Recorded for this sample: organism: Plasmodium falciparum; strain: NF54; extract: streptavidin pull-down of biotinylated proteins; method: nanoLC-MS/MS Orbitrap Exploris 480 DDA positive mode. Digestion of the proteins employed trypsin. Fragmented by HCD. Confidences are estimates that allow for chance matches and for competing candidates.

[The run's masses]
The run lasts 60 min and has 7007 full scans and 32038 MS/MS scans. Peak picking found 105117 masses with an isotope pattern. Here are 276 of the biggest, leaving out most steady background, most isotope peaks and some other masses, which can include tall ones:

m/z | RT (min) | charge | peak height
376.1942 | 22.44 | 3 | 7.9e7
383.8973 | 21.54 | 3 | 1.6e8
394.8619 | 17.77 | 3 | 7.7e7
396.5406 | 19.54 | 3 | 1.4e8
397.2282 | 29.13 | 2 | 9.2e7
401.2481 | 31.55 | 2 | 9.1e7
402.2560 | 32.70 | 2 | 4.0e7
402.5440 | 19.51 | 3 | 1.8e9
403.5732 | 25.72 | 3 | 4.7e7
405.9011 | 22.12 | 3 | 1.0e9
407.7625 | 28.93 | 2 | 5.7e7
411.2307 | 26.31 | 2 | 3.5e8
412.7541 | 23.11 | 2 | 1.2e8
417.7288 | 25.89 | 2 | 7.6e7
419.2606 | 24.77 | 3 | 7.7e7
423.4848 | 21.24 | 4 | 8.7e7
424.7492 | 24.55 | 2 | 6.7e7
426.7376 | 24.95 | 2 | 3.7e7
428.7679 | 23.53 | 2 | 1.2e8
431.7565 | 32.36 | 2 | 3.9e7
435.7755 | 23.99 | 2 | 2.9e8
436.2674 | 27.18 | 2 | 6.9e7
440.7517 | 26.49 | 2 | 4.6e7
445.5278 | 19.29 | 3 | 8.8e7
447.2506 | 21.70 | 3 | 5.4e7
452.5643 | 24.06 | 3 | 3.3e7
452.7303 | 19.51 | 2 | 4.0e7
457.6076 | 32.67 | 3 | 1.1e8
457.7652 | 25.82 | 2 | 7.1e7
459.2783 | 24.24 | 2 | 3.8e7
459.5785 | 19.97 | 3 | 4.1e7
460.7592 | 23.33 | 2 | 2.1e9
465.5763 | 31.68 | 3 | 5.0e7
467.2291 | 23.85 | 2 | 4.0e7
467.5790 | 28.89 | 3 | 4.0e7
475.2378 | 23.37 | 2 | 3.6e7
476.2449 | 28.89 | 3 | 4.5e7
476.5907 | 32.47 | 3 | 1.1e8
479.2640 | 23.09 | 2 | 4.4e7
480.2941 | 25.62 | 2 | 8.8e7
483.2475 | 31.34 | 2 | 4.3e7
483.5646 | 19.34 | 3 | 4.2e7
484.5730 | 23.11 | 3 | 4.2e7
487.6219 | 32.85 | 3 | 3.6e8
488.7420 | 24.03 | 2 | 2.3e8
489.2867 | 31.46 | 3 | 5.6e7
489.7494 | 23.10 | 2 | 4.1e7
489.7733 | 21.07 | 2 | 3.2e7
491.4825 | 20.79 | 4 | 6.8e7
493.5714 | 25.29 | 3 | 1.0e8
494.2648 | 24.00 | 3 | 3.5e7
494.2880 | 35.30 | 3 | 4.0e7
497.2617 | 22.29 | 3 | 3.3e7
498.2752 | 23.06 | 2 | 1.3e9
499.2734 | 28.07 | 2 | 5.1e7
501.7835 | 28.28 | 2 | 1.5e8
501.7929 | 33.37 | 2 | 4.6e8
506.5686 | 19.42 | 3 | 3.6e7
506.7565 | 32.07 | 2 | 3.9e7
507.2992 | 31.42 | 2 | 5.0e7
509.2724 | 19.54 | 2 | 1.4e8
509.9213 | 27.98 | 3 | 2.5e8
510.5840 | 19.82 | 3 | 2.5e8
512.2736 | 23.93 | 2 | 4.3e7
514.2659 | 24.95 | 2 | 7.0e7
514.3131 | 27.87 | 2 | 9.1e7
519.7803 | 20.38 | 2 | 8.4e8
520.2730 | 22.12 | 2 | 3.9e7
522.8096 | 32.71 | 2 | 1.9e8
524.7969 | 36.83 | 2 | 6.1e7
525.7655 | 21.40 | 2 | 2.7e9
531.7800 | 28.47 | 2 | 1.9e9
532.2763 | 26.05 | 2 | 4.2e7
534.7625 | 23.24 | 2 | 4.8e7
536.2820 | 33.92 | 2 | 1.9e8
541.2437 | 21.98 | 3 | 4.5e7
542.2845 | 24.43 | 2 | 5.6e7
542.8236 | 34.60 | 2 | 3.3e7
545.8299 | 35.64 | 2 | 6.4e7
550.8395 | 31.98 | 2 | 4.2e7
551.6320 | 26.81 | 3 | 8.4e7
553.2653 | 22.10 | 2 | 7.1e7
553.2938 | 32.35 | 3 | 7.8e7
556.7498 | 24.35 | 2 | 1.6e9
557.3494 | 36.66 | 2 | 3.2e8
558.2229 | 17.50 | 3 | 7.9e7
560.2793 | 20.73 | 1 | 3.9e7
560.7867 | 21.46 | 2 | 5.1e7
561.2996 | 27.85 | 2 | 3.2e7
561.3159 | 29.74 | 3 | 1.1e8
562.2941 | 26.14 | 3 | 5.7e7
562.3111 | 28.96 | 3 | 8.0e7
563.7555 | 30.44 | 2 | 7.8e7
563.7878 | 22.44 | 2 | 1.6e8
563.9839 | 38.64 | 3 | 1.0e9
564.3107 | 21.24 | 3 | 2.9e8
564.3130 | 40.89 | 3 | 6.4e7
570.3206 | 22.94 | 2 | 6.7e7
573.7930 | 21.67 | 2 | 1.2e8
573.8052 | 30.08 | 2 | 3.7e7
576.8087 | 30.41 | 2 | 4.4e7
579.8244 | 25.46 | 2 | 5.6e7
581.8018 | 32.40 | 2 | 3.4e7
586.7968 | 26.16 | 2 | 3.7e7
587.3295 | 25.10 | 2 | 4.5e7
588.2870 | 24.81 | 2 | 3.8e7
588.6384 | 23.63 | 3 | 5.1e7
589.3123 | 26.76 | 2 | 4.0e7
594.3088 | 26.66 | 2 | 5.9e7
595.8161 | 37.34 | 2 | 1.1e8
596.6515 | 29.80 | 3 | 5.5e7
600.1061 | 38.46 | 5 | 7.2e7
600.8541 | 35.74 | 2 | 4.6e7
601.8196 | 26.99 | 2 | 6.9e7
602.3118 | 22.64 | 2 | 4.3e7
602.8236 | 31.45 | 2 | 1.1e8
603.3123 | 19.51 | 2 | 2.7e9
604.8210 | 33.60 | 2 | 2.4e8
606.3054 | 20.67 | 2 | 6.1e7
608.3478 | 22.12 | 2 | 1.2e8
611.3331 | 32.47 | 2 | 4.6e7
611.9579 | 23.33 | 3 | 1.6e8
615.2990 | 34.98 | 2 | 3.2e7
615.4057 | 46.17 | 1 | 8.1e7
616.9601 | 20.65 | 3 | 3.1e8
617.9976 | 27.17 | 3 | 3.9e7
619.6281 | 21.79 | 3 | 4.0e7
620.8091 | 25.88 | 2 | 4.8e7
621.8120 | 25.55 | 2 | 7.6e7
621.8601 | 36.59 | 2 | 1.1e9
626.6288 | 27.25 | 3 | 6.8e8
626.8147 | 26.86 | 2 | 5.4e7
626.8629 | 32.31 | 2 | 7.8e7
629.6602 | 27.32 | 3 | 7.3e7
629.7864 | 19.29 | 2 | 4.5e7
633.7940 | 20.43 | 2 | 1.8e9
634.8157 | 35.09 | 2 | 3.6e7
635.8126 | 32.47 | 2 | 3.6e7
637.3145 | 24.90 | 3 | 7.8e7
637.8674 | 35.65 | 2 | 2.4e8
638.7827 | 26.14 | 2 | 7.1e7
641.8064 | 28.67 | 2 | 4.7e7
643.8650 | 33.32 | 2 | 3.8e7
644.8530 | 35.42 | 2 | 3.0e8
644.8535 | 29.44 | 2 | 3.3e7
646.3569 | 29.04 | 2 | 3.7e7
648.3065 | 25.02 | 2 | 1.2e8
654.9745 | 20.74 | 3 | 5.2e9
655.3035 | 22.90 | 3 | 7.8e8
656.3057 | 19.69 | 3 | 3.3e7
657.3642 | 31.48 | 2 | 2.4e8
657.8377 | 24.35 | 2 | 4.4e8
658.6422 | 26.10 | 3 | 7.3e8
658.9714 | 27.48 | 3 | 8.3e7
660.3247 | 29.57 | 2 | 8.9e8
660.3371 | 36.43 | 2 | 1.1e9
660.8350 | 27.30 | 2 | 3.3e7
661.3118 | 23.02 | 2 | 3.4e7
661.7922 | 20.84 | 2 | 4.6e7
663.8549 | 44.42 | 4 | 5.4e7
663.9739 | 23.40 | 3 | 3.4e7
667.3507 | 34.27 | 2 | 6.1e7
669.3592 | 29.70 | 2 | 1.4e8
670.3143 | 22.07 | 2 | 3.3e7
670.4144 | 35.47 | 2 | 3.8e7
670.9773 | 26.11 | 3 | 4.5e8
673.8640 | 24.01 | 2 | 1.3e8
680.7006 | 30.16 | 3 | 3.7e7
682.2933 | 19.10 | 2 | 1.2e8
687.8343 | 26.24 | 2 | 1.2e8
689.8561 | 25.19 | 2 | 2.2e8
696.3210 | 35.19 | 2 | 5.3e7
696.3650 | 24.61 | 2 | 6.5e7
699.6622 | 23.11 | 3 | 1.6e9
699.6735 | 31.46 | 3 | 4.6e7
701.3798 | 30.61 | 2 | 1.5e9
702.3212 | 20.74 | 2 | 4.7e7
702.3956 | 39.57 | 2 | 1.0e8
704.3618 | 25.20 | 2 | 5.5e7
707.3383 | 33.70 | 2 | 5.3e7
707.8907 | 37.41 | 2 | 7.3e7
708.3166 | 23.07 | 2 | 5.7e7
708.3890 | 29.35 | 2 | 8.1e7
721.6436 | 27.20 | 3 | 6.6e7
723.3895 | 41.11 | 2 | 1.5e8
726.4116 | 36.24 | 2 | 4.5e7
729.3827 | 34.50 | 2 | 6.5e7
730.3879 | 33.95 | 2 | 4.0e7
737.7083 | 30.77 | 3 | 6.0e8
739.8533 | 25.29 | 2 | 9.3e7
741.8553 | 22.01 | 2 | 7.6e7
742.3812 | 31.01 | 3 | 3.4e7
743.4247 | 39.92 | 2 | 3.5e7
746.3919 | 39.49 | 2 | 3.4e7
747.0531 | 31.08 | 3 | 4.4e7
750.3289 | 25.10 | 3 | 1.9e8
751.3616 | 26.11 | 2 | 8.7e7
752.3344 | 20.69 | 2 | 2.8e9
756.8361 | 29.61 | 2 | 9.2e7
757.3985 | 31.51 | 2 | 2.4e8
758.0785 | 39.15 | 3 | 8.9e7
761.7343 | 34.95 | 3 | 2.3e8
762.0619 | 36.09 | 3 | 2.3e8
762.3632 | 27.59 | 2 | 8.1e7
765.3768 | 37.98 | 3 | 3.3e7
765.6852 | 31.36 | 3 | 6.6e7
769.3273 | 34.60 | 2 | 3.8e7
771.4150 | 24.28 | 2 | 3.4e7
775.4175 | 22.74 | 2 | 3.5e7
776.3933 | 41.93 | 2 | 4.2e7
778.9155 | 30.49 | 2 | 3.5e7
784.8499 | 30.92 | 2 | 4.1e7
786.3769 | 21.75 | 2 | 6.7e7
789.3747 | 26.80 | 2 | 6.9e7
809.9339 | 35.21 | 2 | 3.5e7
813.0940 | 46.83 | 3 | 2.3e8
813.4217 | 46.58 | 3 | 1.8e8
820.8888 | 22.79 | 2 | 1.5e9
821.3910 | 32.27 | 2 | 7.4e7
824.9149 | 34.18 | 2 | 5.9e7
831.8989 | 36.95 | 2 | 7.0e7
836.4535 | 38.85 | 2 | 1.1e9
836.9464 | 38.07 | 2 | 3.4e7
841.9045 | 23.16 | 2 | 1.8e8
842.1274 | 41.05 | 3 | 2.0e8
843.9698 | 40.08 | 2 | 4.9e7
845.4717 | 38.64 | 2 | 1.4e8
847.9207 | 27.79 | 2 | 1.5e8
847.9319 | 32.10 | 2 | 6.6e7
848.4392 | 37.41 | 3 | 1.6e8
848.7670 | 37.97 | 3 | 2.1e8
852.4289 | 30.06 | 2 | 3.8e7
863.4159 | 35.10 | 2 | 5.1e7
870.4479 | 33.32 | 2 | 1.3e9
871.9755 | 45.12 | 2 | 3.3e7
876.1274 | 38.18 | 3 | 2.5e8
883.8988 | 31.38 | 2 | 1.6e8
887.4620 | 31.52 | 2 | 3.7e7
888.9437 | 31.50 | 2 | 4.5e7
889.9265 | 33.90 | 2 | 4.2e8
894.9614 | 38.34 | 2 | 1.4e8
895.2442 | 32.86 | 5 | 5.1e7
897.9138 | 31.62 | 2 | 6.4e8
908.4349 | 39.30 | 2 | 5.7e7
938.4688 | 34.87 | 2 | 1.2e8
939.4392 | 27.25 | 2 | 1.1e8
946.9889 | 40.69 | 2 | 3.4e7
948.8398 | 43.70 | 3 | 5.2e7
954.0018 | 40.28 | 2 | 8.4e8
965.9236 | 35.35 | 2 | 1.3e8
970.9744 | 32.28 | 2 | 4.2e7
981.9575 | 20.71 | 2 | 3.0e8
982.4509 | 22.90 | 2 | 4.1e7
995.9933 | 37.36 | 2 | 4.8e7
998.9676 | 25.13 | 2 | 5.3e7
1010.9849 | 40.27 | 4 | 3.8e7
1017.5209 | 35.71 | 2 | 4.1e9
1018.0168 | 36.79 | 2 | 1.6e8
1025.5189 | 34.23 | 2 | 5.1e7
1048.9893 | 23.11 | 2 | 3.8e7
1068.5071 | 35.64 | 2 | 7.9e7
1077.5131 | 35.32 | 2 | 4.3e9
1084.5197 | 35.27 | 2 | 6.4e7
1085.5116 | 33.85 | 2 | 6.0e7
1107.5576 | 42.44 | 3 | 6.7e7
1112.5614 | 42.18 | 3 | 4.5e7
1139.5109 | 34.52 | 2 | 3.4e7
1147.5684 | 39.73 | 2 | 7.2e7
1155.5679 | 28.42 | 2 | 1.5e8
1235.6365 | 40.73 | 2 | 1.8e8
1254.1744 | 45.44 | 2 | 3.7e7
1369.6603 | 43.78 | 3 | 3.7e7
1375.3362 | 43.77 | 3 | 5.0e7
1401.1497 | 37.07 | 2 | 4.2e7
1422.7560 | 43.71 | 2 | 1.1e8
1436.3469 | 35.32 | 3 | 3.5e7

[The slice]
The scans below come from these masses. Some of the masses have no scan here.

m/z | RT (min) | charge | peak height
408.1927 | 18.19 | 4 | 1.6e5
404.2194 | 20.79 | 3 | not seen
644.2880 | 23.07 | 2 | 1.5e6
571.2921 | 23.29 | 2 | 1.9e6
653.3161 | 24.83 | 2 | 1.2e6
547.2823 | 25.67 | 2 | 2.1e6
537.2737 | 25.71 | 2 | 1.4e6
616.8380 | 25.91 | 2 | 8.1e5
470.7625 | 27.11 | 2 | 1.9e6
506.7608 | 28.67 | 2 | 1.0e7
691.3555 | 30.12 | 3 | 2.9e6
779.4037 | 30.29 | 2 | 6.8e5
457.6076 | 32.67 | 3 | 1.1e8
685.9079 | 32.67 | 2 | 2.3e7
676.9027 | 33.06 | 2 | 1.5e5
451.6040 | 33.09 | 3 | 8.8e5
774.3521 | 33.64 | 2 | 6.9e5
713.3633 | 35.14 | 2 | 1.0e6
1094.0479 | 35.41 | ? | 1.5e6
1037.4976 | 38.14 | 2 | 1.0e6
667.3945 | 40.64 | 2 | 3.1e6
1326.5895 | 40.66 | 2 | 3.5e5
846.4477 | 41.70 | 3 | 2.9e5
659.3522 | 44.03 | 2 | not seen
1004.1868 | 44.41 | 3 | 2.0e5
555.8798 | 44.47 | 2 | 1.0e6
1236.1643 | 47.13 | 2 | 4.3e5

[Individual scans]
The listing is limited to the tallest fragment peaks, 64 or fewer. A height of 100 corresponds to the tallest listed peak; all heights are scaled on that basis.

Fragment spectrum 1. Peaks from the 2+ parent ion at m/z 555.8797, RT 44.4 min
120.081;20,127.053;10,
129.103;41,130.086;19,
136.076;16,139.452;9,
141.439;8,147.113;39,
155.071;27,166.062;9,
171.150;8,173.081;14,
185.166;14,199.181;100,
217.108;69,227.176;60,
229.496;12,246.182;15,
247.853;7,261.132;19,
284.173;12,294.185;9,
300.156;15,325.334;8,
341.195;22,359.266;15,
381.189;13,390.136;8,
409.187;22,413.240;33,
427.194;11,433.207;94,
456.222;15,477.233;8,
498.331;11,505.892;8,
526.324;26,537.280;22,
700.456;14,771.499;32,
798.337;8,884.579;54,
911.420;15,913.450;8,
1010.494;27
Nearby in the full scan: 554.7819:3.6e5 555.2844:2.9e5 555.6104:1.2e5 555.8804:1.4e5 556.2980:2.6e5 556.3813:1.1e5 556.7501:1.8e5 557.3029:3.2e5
Peak identities:
- y1 +K, 147.113
- y2 +V, 246.182
- y3 +I, 359.266
- y6 +DLI, 700.456
- y7 +A, 771.499
- y8 +L, 884.579
- b2 +LL, 227.176
- b5 +LAD, 526.324
- y1-H2O, 129.103
- y1-NH3, 130.086
- a2, 199.181
- a5, 498.331
- int(LAD), 300.156
- int(LLAD), 413.240
Call: LLLADLIIVK
ID confidence: 0.99

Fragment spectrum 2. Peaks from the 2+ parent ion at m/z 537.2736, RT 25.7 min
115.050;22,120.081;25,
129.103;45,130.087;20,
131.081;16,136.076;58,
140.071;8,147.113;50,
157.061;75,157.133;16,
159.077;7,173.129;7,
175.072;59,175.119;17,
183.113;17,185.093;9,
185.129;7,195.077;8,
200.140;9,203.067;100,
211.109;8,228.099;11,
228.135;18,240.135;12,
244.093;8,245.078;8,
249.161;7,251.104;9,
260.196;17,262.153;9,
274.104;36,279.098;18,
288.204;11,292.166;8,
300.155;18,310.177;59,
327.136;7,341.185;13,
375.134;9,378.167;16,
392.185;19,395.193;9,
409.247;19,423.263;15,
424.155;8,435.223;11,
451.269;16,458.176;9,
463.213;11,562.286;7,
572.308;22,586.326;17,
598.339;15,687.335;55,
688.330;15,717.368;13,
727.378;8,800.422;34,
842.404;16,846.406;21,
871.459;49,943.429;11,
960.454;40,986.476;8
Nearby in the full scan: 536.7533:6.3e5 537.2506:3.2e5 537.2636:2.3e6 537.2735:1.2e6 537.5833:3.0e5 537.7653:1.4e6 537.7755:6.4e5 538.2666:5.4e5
Peak identities:
- y1 +K, 147.113
- y2 +I, 260.196
- y3 +Y, 423.263
- y4 +Y, 586.326
- y5 +M, 717.368
- y6 +E, 846.406
- y7 +N, 960.454
- b2 +IN, 228.135
- y1-H2O, 129.103
- y1-NH3, 130.087
- y7-NH3, 943.429
- b2-NH3, 211.109
- a2, 200.140
- int(NEM), 375.134
- int(EMY), 424.155
- int(MYY), 458.176
- Y immonium, 136.076
Call: INEMYYIK
ID confidence: 0.99
Probable second peptide in the scan: SDALDYVYK (2+), giving b2 203.067, b3 274.104, y2 310.177, y3 409.247, y4 572.308, y5 687.335, y6 800.422, y7 871.459

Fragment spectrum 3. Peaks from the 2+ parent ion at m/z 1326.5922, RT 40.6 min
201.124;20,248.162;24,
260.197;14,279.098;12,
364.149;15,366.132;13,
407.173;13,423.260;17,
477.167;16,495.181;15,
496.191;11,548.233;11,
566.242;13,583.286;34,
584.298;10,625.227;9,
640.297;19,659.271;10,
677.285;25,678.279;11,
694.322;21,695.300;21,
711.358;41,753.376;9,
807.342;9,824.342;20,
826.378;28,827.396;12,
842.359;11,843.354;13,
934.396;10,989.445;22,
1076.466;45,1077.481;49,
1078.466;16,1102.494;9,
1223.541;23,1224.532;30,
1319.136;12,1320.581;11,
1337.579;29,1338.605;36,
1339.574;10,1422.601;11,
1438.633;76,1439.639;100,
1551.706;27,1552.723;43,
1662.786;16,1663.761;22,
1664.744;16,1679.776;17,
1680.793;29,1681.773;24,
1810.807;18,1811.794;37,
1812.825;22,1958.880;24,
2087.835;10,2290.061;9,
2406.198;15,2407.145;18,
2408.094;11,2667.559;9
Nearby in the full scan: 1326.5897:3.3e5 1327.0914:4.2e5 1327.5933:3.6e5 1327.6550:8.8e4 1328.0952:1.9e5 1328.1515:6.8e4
Peak identities:
- y2 +LK, 260.197
- y3 +Y, 423.260
- y4 +C[Carbamidomethyl], 583.286
- y5 +Q, 711.358
- y6 +D, 826.378
- y7 +Y, 989.445
- y8 +S, 1076.466
- y9 +F, 1223.541
- y10 +N, 1337.579
- y11 +T, 1438.633
- y12 +I, 1551.706
- y13 +Q, 1679.776
- y14 +M, 1810.807
- b2 +SI, 201.124
- b5 +YDS, 566.242
- b6 +E, 695.300
- b7 +F, 842.359
- b14, 1663.761
- y5-NH3, 694.322
- y10-NH3, 1320.581
- y17-H2O++, 1078.466
- b5-H2O, 548.233
- b6-H2O, 677.285
- b7-H2O, 824.342
- int(YD), 279.098
- int(SEF), 364.149
- int(YDS), 366.132
- int(FMQ), 407.173
- y11 13C, 1439.639
Call: SIYDSEFMQITNFSYDQC[Carbamidomethyl]YLK
ID confidence: 0.99

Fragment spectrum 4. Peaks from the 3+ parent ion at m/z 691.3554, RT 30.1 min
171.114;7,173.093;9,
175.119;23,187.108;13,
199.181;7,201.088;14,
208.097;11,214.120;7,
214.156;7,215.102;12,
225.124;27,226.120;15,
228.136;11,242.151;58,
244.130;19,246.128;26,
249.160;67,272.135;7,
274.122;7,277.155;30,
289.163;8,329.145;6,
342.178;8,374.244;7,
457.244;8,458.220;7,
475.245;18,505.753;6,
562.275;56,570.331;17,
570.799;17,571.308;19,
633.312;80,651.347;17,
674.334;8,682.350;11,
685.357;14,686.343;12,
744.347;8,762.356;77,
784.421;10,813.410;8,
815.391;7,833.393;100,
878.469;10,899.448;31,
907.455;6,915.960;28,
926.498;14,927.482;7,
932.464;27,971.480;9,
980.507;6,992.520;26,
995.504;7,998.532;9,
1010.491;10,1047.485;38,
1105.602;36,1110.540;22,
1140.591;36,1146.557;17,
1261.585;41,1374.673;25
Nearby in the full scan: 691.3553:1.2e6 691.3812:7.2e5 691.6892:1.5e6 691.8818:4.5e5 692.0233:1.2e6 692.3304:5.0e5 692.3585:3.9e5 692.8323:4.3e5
Peak identities:
- y1 +R, 175.119
- y2 +N, 289.163
- y3 +W, 475.245
- y4 +S, 562.275
- y5 +A, 633.312
- y6 +E, 762.356
- y7 +A, 833.393
- y8 +V, 932.464
- y9 +D, 1047.485
- y10 +V, 1146.557
- y11 +D, 1261.585
- y12 +L, 1374.673
- y17++, 915.960
- b2 +LQ, 242.151
- b9, 926.498
- b11 +VD, 1140.591
- b11++, 570.799
- y2-NH3, 272.135
- y3-NH3, 458.220
- y6-H2O, 744.347
- y18-NH3++, 971.480
- b2-NH3, 225.124
- a2, 214.156
- precursor-H2O+++, 685.357
- int(VA), 171.114
- int(AE-CO), 173.093
- int(VD-CO), 187.108
- int(AE), 201.088
- int(GGV), 214.120
- int(VD), 215.102
- int(DK), 244.130
- int(SW), 274.122
- int(GGVD), 329.145
- int(QGGV), 342.178
Call: LQGGVDKLDVDVAEASWNR
ID confidence: 0.99

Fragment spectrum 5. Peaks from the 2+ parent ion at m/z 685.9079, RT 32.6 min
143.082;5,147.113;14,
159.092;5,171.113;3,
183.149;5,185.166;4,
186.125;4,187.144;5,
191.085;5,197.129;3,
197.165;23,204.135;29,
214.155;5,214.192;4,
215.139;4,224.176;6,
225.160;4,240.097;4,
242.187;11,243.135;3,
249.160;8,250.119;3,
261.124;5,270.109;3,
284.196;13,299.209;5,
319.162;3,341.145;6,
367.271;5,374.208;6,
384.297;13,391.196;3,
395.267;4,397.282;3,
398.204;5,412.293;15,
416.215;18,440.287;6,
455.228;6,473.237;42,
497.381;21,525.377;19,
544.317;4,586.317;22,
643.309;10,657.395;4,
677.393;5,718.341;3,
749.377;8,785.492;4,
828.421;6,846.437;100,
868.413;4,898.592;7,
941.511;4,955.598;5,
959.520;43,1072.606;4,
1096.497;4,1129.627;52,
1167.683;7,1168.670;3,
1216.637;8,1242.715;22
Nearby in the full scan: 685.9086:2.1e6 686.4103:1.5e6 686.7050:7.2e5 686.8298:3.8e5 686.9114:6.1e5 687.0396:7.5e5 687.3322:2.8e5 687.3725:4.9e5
Peak identities:
- y1 +K, 147.113
- y2 +G, 204.135
- y3 +D, 319.162
- y4 +P, 416.215
- y5 +G, 473.237
- y6 +L, 586.317
- y8 +PY, 846.437
- y9 +L, 959.520
- y10 +I, 1072.606
- y11 +G, 1129.627
- y12 +L, 1242.715
- b2 +KL, 242.187
- b3 +G, 299.209
- b4 +I, 412.293
- b5 +L, 525.377
- b7 +PY, 785.492
- b9 +LG, 955.598
- b11 +PD, 1167.683
- y2-H2O, 186.125
- y4-H2O, 398.204
- y5-H2O, 455.228
- y8-H2O, 828.421
- y9-H2O, 941.511
- b2-H2O, 224.176
- b2-NH3, 225.160
- b4-NH3, 395.267
- a2, 214.192
- a4, 384.297
- a5, 497.381
- precursor-NH3++, 677.393
- int(LG), 171.113
- int(PY), 261.124
- int(GPD), 270.109
- int(LGI), 284.196
- int(LPY), 374.208
- int(LGIL), 397.282
- int(PYLGPD), 643.309
Call: KLGILPYLGPDGK
ID confidence: 0.99

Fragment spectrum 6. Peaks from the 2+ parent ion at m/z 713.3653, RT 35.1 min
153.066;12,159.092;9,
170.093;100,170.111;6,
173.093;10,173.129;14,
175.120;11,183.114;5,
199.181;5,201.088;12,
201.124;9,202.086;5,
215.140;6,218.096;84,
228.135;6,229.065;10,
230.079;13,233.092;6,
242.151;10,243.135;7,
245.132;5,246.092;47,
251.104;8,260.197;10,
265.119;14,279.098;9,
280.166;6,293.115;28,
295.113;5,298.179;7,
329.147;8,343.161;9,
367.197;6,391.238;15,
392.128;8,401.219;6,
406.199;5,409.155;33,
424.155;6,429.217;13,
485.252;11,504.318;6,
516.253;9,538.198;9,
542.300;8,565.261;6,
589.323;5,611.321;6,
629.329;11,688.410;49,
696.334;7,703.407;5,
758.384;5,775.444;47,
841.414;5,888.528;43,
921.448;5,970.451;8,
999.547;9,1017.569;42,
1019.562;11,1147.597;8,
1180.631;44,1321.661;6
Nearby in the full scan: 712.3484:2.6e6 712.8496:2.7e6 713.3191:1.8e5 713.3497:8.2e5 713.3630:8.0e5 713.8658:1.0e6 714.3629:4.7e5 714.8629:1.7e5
Peak identities:
- y2 +IK, 260.197
- y3 +M, 391.238
- y4 +L, 504.318
- y6 +PS, 688.410
- y7 +S, 775.444
- y8 +L, 888.528
- y9 +E, 1017.569
- y10 +Y, 1180.631
- b2 +NM, 246.092
- b3 +Y, 409.155
- b4 +E, 538.198
- y9-H2O, 999.547
- b2-NH3, 229.065
- b3-NH3, 392.128
- a2, 218.096
- int(LS-CO), 173.129
- int(LS-H2O), 183.114
- int(LS), 201.124
- int(EL-CO), 215.140
- int(EL), 243.135
- int(LM), 245.132
- int(YE-CO), 265.119
- int(LSP-H2O), 280.166
- int(YE), 293.115
- int(MY), 295.113
- int(LSP), 298.179
- int(YEL), 406.199
- int(MYE), 424.155
- int(PSLM), 429.217
- int(PSLMI), 542.300
Call: NMYELSPSLMIK
ID confidence: 0.99

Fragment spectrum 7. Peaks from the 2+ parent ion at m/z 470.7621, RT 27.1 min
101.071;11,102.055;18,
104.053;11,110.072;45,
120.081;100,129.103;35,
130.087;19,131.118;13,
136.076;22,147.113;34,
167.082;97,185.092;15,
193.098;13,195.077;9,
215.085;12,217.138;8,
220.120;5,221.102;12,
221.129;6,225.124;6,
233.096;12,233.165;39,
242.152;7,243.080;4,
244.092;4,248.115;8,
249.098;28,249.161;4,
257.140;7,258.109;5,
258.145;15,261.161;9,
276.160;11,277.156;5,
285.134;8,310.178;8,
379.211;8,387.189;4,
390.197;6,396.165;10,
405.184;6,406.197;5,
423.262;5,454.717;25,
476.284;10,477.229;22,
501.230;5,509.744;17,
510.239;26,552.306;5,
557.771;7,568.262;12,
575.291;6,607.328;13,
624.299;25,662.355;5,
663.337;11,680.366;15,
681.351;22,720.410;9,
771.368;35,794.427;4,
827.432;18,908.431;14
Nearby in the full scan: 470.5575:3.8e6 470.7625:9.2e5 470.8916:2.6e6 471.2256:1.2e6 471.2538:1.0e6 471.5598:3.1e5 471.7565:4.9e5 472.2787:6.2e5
Peak identities:
- y1 +K, 147.113
- y2 +Y, 310.178
- y3 +L, 423.262
- y4 +E, 552.306
- y5 +Q, 680.366
- y6 +F, 827.432
- b2 +LF, 261.161
- y1-H2O, 129.103
- y1-NH3, 130.087
- y5-H2O, 662.355
- y5-NH3, 663.337
- a2, 233.165
- int(ELY), 406.197
- Q immonium, 101.071
- E immonium, 102.055
- F immonium, 120.081
- Y immonium, 136.076
Call: LFQELYK
ID confidence: 0.99
Probable second peptide in the scan: EMLQHFFSNEK (3+), giving y3 390.197, y4 477.229, y5 624.299, y6 771.368, y7 908.431

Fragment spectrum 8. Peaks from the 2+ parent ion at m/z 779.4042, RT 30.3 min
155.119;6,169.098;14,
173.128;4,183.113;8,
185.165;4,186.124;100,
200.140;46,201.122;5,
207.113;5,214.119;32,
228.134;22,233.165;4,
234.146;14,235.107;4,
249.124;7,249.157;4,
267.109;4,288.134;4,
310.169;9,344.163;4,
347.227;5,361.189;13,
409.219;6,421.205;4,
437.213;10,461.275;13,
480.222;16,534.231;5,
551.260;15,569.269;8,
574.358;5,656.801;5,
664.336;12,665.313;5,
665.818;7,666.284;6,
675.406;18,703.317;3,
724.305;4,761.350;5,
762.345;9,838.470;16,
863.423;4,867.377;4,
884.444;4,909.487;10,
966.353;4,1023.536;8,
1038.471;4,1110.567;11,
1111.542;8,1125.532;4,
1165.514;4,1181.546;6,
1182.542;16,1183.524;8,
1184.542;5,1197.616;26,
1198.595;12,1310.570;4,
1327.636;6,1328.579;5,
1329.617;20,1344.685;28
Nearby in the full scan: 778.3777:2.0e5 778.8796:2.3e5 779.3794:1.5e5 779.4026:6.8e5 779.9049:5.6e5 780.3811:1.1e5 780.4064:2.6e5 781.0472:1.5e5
Peak identities:
- y2 +SK, 234.146
- y3 +I, 347.227
- y4 +N, 461.275
- y5 +L, 574.358
- y6 +T, 675.406
- y7 +Y, 838.470
- y9 +NA, 1023.536
- y10 +S, 1110.567
- y11 +S, 1197.616
- y12 +F, 1344.685
- b2 +NV, 214.119
- b3 +F, 361.189
- y12-NH3++, 664.336
- b3-NH3, 344.163
- b7-NH3, 703.317
- a2, 186.124
- int(IS-CO), 173.128
- int(IS-H2O), 183.113
- int(LN-CO), 200.140
- int(IS), 201.122
- int(FS-CO), 207.113
- int(LN), 228.134
- int(FS), 235.107
Call: NVFSSNAYTLNISK
ID confidence: 0.99

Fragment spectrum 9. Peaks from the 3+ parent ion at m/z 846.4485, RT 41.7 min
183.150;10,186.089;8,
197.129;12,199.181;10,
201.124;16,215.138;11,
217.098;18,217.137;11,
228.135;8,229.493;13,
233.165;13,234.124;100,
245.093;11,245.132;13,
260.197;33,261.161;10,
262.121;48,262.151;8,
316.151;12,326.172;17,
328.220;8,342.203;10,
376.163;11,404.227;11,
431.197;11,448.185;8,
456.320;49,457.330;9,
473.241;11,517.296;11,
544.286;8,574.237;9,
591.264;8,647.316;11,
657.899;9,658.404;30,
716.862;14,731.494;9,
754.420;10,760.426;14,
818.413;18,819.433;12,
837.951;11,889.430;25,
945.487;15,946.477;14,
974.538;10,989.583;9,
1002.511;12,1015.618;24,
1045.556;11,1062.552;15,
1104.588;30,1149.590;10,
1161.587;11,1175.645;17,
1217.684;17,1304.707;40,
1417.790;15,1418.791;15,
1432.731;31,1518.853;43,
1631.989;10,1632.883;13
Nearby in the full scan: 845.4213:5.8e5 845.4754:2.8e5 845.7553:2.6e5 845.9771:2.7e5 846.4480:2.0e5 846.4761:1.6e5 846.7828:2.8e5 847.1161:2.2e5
Peak identities:
- y2 +LK, 260.197
- y4 +PV, 456.320
- y6 +FK, 731.494
- y8 +EE, 989.583
- y9 +D, 1104.588
- y10 +L, 1217.684
- y11 +S, 1304.707
- y12 +L, 1417.790
- y13 +T, 1518.853
- b2 +NF, 262.121
- b3 +N, 376.163
- b5 +NT, 591.264
- y9-NH3++, 544.286
- b2-NH3, 245.093
- b5-NH3, 574.237
- a2, 234.124
- int(PV), 197.129
- int(LS), 201.124
- int(IT), 215.138
- int(SDL), 316.151
- int(DLI), 342.203
- y12 13C, 1418.791
Call: NFNNTSDLITLSLDEEFKPVLK
ID confidence: 0.99

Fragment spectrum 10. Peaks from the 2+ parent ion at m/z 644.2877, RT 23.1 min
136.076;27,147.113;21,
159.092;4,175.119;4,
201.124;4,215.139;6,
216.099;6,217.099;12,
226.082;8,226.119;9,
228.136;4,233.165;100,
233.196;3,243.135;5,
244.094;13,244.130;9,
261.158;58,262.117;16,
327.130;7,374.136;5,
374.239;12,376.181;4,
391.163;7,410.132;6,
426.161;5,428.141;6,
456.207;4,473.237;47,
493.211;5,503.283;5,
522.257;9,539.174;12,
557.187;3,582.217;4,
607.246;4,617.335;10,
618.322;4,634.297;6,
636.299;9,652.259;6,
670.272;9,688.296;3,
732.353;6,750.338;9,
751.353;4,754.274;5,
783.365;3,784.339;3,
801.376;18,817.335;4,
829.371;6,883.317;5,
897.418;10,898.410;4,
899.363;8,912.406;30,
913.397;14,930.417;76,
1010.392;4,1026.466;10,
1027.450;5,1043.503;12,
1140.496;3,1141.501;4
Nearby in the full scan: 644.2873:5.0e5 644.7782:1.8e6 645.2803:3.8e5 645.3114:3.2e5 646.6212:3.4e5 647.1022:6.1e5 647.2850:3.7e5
Peak identities:
- y1 +K, 147.113
- y3 +ND, 376.181
- y4 +P, 473.237
- y5 +Y, 636.299
- y6 +N, 750.338
- y7 +F, 897.418
- y8 +E, 1026.466
- y9 +N, 1140.496
- b2 +FN, 262.117
- b3 +E, 391.163
- b7, 912.406
- y2-H2O, 244.130
- y4-NH3, 456.207
- b3-NH3, 374.136
- int(PND), 327.130
- Y immonium, 136.076
- y9 13C, 1141.501
Call: FNEFNYPNDK
ID confidence: 0.99

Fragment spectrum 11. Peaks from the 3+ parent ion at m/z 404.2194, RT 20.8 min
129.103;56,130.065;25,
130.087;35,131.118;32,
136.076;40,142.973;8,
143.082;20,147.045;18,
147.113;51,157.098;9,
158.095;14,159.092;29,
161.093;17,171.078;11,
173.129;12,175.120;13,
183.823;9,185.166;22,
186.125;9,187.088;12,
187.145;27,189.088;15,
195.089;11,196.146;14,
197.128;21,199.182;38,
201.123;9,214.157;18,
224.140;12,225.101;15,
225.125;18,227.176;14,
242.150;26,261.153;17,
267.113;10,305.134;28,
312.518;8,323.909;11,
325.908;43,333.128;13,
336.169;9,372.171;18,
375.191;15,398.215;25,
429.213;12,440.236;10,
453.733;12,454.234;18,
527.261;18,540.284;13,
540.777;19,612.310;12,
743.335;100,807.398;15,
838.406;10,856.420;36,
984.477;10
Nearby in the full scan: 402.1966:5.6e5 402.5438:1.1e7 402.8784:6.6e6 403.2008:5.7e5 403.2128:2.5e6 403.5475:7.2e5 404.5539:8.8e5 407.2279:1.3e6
Peak identities:
- y1 +K, 147.113
- y2 +N, 261.153
- y3 +H, 398.215
- y4 +E, 527.261
- y6 +SE, 743.335
- y6++, 372.171
- y7 +L, 856.420
- b2 +IQ, 242.150
- y1-H2O, 129.103
- y1-NH3, 130.087
- y7-H2O, 838.406
- y9-H2O++, 540.284
- y9-NH3++, 540.777
- b2-H2O, 224.140
- b2-NH3, 225.125
- a2, 214.157
Call: IQLLSEEHNK
ID confidence: 0.99

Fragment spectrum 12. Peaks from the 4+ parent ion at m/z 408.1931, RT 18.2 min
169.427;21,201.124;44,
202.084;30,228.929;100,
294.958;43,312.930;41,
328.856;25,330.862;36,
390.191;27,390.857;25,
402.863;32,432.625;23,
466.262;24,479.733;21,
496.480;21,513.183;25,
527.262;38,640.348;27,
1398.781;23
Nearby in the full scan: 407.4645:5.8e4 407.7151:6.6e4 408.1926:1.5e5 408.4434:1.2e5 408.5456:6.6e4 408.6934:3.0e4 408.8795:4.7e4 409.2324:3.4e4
Peak identities:
- y3 +NEK, 390.191
- y4 +H, 527.262
- y5 +L, 640.348
- b4, 513.183
Call: C[Carbamidomethyl]THNISNYLHNEK
ID confidence: 0.90

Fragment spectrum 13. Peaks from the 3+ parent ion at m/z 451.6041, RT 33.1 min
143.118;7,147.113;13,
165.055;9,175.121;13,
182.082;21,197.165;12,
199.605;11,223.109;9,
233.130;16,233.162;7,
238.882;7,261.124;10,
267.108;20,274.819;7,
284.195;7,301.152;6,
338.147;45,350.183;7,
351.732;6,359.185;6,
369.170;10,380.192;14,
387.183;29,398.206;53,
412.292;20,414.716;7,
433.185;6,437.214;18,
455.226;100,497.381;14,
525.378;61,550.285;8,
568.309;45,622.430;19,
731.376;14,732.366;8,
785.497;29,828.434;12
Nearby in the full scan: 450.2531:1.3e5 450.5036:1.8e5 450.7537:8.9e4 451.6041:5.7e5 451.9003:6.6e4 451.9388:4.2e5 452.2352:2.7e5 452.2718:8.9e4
Against scan 5, this peptide measures about 18.01 Da lighter. Shared peaks include that scan's b4, b5, b7 and y1. Moved by the same mass: scan 5's y3 to 301.152, y4 to 398.206, y5 to 455.226, y6 to 568.309, y8 to 828.434.
Peak identities:
- y1 +K, 147.113
- y3 +D[Dehydrated]G, 301.152
- y4 +P, 398.206
- y4++, 199.605
- y5 +G, 455.226
- y6 +L, 568.309
- y7 +Y, 731.376
- y8 +P, 828.434
- y8++, 414.716
- b4, 412.292
- b5 +L, 525.378
- b6 +P, 622.430
- b7 +Y, 785.497
- y4-H2O, 380.192
- y5-H2O, 437.214
- a5, 497.381
- int(PY-CO), 233.130
- int(PY), 261.124
Call: KLGILPYLGPD[Dehydrated]GK
ID confidence: 0.85

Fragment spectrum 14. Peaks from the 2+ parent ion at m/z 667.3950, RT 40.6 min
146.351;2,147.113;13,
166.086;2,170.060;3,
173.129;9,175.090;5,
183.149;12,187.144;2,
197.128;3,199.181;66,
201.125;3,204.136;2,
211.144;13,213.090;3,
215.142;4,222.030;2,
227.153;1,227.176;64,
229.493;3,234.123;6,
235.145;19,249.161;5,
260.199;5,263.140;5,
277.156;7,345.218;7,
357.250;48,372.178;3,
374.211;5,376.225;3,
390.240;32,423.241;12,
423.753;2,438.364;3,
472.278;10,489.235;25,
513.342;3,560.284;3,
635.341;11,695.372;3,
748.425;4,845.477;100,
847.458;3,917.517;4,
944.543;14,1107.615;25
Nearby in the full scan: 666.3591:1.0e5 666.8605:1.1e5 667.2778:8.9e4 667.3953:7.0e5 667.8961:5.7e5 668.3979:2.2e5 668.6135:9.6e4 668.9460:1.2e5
Peak identities:
- y1 +K, 147.113
- y2 +L, 260.199
- y3 +P, 357.250
- y4 +D, 472.278
- y5 +Y, 635.341
- y6 +L, 748.425
- y7 +P, 845.477
- y7++, 423.241
- y8 +V, 944.543
- y9 +Y, 1107.615
- b2 +LI, 227.176
- b3 +Y, 390.240
- a2, 199.181
- int(PL-CO), 183.149
- int(VP), 197.128
- int(PL), 211.144
- int(YV-CO), 235.145
- int(IY-CO), 249.161
- int(YV), 263.140
- int(IY), 277.156
- int(PLY), 374.211
- int(IYV), 376.225
- int(PLYD), 489.235
Call: LIYVPLYDPLK
ID confidence: 0.99

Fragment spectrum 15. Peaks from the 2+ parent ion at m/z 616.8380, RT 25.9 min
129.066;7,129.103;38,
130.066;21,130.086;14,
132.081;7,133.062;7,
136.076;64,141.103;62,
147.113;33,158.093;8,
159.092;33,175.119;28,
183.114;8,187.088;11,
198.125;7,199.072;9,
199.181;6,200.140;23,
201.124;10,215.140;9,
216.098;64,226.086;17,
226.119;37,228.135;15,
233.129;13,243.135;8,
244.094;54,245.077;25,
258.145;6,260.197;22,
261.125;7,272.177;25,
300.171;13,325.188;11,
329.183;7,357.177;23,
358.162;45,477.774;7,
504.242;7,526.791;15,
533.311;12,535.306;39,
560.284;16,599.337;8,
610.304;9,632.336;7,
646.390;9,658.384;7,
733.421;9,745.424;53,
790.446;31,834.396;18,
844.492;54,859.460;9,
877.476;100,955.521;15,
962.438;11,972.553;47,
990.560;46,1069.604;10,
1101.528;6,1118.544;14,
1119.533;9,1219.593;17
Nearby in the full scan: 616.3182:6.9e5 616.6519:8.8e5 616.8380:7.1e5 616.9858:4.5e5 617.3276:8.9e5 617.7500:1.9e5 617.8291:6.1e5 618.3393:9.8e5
Peak identities:
- y1 +R, 175.119
- y6, 745.424
- y7 +V, 844.492
- y8 +Q, 972.553
- y9 +P, 1069.604
- y9++, 535.306
- b2 +YP, 261.125
- y1-NH3, 158.093
- y8-NH3, 955.521
- y8-H2O++, 477.774
- y9-NH3++, 526.791
- a2, 233.129
- int(PQV), 325.188
- Y immonium, 136.076
Call: YPQVSQEIIR
ID confidence: 0.99
Probable second peptide in the scan: IWTNITGNLSDKENNK (3+), giving y1 147.113, b2 300.171, y4 504.242, y5 632.336, y7 834.396, y10 1118.544, y11 1219.593

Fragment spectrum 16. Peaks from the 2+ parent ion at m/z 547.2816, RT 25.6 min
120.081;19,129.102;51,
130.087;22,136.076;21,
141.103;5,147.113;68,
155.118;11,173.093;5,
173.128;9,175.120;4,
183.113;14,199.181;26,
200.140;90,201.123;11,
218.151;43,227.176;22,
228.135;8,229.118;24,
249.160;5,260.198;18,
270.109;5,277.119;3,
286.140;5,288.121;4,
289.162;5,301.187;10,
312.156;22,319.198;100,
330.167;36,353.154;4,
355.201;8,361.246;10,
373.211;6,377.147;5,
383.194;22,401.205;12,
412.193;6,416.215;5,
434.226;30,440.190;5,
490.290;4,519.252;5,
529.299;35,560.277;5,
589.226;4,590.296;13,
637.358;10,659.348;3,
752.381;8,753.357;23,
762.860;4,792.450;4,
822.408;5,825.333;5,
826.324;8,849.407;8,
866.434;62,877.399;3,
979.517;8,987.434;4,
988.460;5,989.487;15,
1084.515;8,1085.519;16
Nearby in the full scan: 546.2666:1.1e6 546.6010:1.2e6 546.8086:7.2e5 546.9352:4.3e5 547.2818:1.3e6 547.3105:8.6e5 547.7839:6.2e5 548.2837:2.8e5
Peak identities:
- y1 +K, 147.113
- y2 +L, 260.198
- y3 +T, 361.246
- y4 +E, 490.290
- y5 +F, 637.358
- y6 +D, 752.381
- y7 +N, 866.434
- y8 +I, 979.517
- b2 +NI, 228.135
- y1-H2O, 129.102
- y1-NH3, 130.087
- y7-NH3, 849.407
- a2, 200.140
- int(NDF), 377.147
- F immonium, 120.081
Call: NINDFETLK
ID confidence: 0.99

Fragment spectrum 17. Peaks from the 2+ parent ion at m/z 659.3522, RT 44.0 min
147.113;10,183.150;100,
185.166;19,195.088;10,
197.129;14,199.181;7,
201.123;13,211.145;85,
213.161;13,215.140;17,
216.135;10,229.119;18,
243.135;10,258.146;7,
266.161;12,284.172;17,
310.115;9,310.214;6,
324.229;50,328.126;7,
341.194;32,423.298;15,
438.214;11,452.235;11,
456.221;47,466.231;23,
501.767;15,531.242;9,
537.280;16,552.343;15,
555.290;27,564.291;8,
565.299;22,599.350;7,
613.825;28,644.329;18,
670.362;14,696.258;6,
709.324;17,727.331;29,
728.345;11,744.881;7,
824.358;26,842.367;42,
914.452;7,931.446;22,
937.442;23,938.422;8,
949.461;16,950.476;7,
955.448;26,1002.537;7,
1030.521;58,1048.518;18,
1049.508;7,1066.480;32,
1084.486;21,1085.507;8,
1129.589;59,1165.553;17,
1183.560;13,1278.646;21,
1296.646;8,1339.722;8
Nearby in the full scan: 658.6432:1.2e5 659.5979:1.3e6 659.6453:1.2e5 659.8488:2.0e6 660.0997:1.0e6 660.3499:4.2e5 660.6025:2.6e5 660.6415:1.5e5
Peak identities: no assignments
Call: no confident match

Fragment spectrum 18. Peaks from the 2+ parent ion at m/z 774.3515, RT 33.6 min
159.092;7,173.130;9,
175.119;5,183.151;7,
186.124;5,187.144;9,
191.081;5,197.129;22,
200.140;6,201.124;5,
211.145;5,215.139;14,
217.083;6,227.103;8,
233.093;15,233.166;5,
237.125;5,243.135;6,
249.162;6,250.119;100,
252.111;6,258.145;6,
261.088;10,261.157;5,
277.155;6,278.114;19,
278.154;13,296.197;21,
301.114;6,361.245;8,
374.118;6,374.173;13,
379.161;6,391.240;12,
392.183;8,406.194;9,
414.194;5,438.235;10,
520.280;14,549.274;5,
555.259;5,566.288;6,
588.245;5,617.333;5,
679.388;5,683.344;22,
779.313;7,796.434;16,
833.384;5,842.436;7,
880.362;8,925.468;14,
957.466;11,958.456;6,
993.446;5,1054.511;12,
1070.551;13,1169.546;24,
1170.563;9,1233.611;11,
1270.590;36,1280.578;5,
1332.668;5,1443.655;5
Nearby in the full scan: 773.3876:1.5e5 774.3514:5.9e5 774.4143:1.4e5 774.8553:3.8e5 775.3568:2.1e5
Peak identities:
- y2 +MK, 278.154
- y3 +L, 391.240
- y4 +E, 520.280
- y5 +Y, 683.344
- y6 +L, 796.434
- y7 +E, 925.468
- y8 +E, 1054.511
- y9 +D, 1169.546
- y10 +T, 1270.590
- b2 +NY, 278.114
- b3 +T, 379.161
- b2-NH3, 261.088
- a2, 250.119
- int(EL-CO), 215.139
- int(TD), 217.083
- int(EL), 243.135
- int(LY-CO), 249.162
- int(LY), 277.155
- int(DEE), 374.118
- int(ELM), 374.173
Call: NYTDEELYELMK
ID confidence: 0.99

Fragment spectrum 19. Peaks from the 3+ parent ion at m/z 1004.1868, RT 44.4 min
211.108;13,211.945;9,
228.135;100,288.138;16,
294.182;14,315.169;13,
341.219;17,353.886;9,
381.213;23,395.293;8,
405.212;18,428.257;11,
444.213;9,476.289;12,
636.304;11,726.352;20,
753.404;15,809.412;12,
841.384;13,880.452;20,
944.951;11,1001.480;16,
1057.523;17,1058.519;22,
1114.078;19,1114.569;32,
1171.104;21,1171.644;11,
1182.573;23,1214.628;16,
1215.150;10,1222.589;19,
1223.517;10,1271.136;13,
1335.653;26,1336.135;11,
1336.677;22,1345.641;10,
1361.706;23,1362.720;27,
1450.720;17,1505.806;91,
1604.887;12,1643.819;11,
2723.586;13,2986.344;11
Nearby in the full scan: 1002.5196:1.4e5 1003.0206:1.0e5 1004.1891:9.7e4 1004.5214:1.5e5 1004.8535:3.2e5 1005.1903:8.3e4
Peak identities:
- y2 +FK, 294.182
- y3 +S, 381.213
- y7, 809.412
- y7++, 405.212
- y8 +A, 880.452
- y11 +ENV, 1222.589
- y12 +I, 1335.653
- y15 +GHN, 1643.819
- y19++, 1057.523
- y20++ +I, 1114.078
- y23++ +NSI, 1271.136
- b2 +LN, 228.135
- b3 +L, 341.219
- b2-NH3, 211.108
- int(NSI), 315.169
- int(LENS), 444.213
Call: LNLENSIIIIDEGHNIENVAEEAVSFK
ID confidence: 0.90

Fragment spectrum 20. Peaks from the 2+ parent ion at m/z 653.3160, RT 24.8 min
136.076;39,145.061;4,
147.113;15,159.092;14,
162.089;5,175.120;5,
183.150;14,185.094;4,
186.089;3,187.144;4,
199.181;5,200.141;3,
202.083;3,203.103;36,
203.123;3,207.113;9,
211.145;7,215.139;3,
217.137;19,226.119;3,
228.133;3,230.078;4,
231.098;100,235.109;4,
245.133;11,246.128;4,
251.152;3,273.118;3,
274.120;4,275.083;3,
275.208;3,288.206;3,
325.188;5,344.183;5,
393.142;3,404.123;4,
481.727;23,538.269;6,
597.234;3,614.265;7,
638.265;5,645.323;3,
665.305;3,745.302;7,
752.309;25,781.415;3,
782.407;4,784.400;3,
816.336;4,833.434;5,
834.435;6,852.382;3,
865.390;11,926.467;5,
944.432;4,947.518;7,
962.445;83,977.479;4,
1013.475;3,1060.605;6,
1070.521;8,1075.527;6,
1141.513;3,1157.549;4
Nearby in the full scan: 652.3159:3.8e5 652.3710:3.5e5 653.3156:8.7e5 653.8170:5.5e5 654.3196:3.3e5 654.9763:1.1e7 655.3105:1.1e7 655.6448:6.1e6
Peak identities:
- y1 +K, 147.113
- y5, 638.265
- y6 +N, 752.309
- y7 +I, 865.390
- y8 +P, 962.445
- y8++, 481.727
- y9 +I, 1075.527
- y9++, 538.269
- b2 +TE, 231.098
- b3 +I, 344.183
- y2-H2O, 200.141
- y8-H2O, 944.432
- b10-H2O, 1141.513
- a2, 203.103
- int(IP-CO), 183.150
- int(IP), 211.145
- int(IN), 228.133
- int(NC[Carbamidomethyl]), 275.083
- int(PIN), 325.188
- int(NC[Carbamidomethyl]E), 404.123
- int(PINC[Carbamidomethyl]E), 614.265
- int(PINC[Carbamidomethyl]EM), 745.302
Call: TEIPINC[Carbamidomethyl]EMAK
ID confidence: 0.99

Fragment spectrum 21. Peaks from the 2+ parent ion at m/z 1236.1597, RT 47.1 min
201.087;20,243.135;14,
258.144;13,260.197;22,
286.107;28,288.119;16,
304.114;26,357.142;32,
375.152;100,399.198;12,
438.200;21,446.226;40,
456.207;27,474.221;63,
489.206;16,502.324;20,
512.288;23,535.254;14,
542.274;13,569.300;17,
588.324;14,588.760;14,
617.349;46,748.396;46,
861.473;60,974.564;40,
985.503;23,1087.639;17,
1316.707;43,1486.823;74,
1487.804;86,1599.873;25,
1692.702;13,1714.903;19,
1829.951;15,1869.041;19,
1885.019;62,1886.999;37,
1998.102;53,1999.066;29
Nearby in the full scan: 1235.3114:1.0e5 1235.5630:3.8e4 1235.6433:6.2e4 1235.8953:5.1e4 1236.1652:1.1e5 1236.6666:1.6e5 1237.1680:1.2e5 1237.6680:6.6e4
Peak identities:
- y2 +IK, 260.197
- y4 +LE, 502.324
- y5 +D, 617.349
- y6 +M, 748.396
- y7 +L, 861.473
- y8 +I, 974.564
- y9 +I, 1087.639
- y11 +ND, 1316.707
- y13 +GL, 1486.823
- y17, 1885.019
- y18 +I, 1998.102
- b3 +SSE, 304.114
- b4 +A, 375.152
- b5 +V, 474.221
- b10, 985.503
- b3-H2O, 286.107
- b4-H2O, 357.142
- b5-H2O, 456.207
- b6-H2O, 569.300
- a5, 446.226
- int(EA), 201.087
- int(LE), 243.135
- int(SEA), 288.119
- int(IGNN), 399.198
- int(MDLE), 489.206
Call: SSEAVIGNNLGLNDIILMDLEIK
ID confidence: 0.99

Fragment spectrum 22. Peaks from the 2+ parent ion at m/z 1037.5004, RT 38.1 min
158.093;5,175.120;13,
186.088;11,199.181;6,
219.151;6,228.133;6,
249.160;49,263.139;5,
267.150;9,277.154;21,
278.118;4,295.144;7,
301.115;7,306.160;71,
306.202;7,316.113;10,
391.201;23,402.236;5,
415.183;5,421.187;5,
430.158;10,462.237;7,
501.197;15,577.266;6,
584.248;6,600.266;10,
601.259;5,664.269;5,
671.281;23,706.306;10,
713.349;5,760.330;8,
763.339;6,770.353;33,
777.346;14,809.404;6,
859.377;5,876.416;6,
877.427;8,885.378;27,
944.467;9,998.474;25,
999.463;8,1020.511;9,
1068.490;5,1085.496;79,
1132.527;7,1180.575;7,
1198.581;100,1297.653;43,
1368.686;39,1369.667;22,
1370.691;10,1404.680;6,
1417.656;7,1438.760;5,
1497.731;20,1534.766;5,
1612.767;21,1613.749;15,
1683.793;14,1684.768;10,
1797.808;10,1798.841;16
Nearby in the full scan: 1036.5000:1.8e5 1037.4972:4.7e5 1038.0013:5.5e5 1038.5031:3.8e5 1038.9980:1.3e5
Peak identities:
- y1 +R, 175.120
- y2 +M, 306.160
- y3 +D, 421.187
- y4 +Y, 584.248
- y5 +S, 671.281
- y6 +V, 770.353
- y7 +D, 885.378
- y8 +L, 998.474
- y9 +S, 1085.496
- y10 +L, 1198.581
- y11 +V, 1297.653
- y12 +A, 1368.686
- y13 +E, 1497.731
- y14 +D, 1612.767
- y15 +A, 1683.793
- b2 +YI, 277.154
- b3 +N, 391.201
- b4 +A, 462.237
- b5 +D, 577.266
- b6 +E, 706.306
- b7 +A, 777.346
- b8 +V, 876.416
- y1-NH3, 158.093
- y10-H2O, 1180.575
- b8-NH3, 859.377
- a2, 249.160
- int(NA), 186.088
- int(IN), 228.133
- int(NAD), 301.115
- int(ADE), 316.113
- int(DEAV), 415.183
- int(NADE), 430.158
Call: YINADEAVLSLDVSYDMR
ID confidence: 0.99

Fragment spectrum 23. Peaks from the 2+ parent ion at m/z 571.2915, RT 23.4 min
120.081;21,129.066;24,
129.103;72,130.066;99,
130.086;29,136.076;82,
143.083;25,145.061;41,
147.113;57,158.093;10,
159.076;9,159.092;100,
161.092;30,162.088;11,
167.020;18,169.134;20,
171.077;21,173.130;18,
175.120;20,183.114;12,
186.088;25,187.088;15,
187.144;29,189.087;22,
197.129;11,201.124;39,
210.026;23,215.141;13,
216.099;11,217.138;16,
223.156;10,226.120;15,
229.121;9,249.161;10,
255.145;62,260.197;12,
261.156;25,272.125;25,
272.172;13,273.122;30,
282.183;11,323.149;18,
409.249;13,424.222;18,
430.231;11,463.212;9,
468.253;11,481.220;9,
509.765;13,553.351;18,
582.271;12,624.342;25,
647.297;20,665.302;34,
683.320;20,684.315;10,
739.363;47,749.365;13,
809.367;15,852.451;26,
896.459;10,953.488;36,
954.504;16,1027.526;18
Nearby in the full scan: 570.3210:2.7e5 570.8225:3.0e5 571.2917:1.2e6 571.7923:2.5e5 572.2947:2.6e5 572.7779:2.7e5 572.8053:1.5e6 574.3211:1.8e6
Peak identities:
- y1 +K, 147.113
- y2 +N, 261.156
- y3 +Y, 424.222
- y5 +SL, 624.342
- y6 +D, 739.363
- y7 +L, 852.451
- y8 +T, 953.488
- b2 +ST, 189.087
- y1-H2O, 129.103
- y1-NH3, 130.086
- y8-H2O++, 468.253
- b2-H2O, 171.077
- b3-H2O, 272.125
- a2, 161.092
- Y immonium, 136.076
Call: STTLDSLYNK
ID confidence: 0.99

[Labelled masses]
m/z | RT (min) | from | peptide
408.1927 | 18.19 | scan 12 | C[Carbamidomethyl]THNISNYLHNEK
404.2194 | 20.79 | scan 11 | IQLLSEEHNK
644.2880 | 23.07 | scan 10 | FNEFNYPNDK
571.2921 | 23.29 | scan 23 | STTLDSLYNK
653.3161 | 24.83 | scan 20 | TEIPINC[Carbamidomethyl]EMAK
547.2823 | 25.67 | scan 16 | NINDFETLK
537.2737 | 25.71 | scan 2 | INEMYYIK
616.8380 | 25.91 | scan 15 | YPQVSQEIIR
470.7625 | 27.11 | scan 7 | LFQELYK
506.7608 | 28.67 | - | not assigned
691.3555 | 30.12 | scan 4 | LQGGVDKLDVDVAEASWNR
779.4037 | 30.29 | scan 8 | NVFSSNAYTLNISK
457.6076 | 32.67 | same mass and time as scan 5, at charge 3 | KLGILPYLGPDGK
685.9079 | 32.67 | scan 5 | KLGILPYLGPDGK
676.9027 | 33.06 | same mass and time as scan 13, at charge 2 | KLGILPYLGPD[Dehydrated]GK
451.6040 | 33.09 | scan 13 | KLGILPYLGPD[Dehydrated]GK
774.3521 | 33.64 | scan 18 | NYTDEELYELMK
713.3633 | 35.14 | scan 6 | NMYELSPSLMIK
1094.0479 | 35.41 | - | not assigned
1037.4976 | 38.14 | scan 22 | YINADEAVLSLDVSYDMR
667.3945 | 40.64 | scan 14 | LIYVPLYDPLK
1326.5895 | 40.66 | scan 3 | SIYDSEFMQITNFSYDQC[Carbamidomethyl]YLK
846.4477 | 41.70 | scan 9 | NFNNTSDLITLSLDEEFKPVLK
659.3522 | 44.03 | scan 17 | not assigned
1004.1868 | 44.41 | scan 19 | LNLENSIIIIDEGHNIENVAEEAVSFK
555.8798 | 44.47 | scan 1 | LLLADLIIVK
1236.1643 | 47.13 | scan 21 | SSEAVIGNNLGLNDIILMDLEIK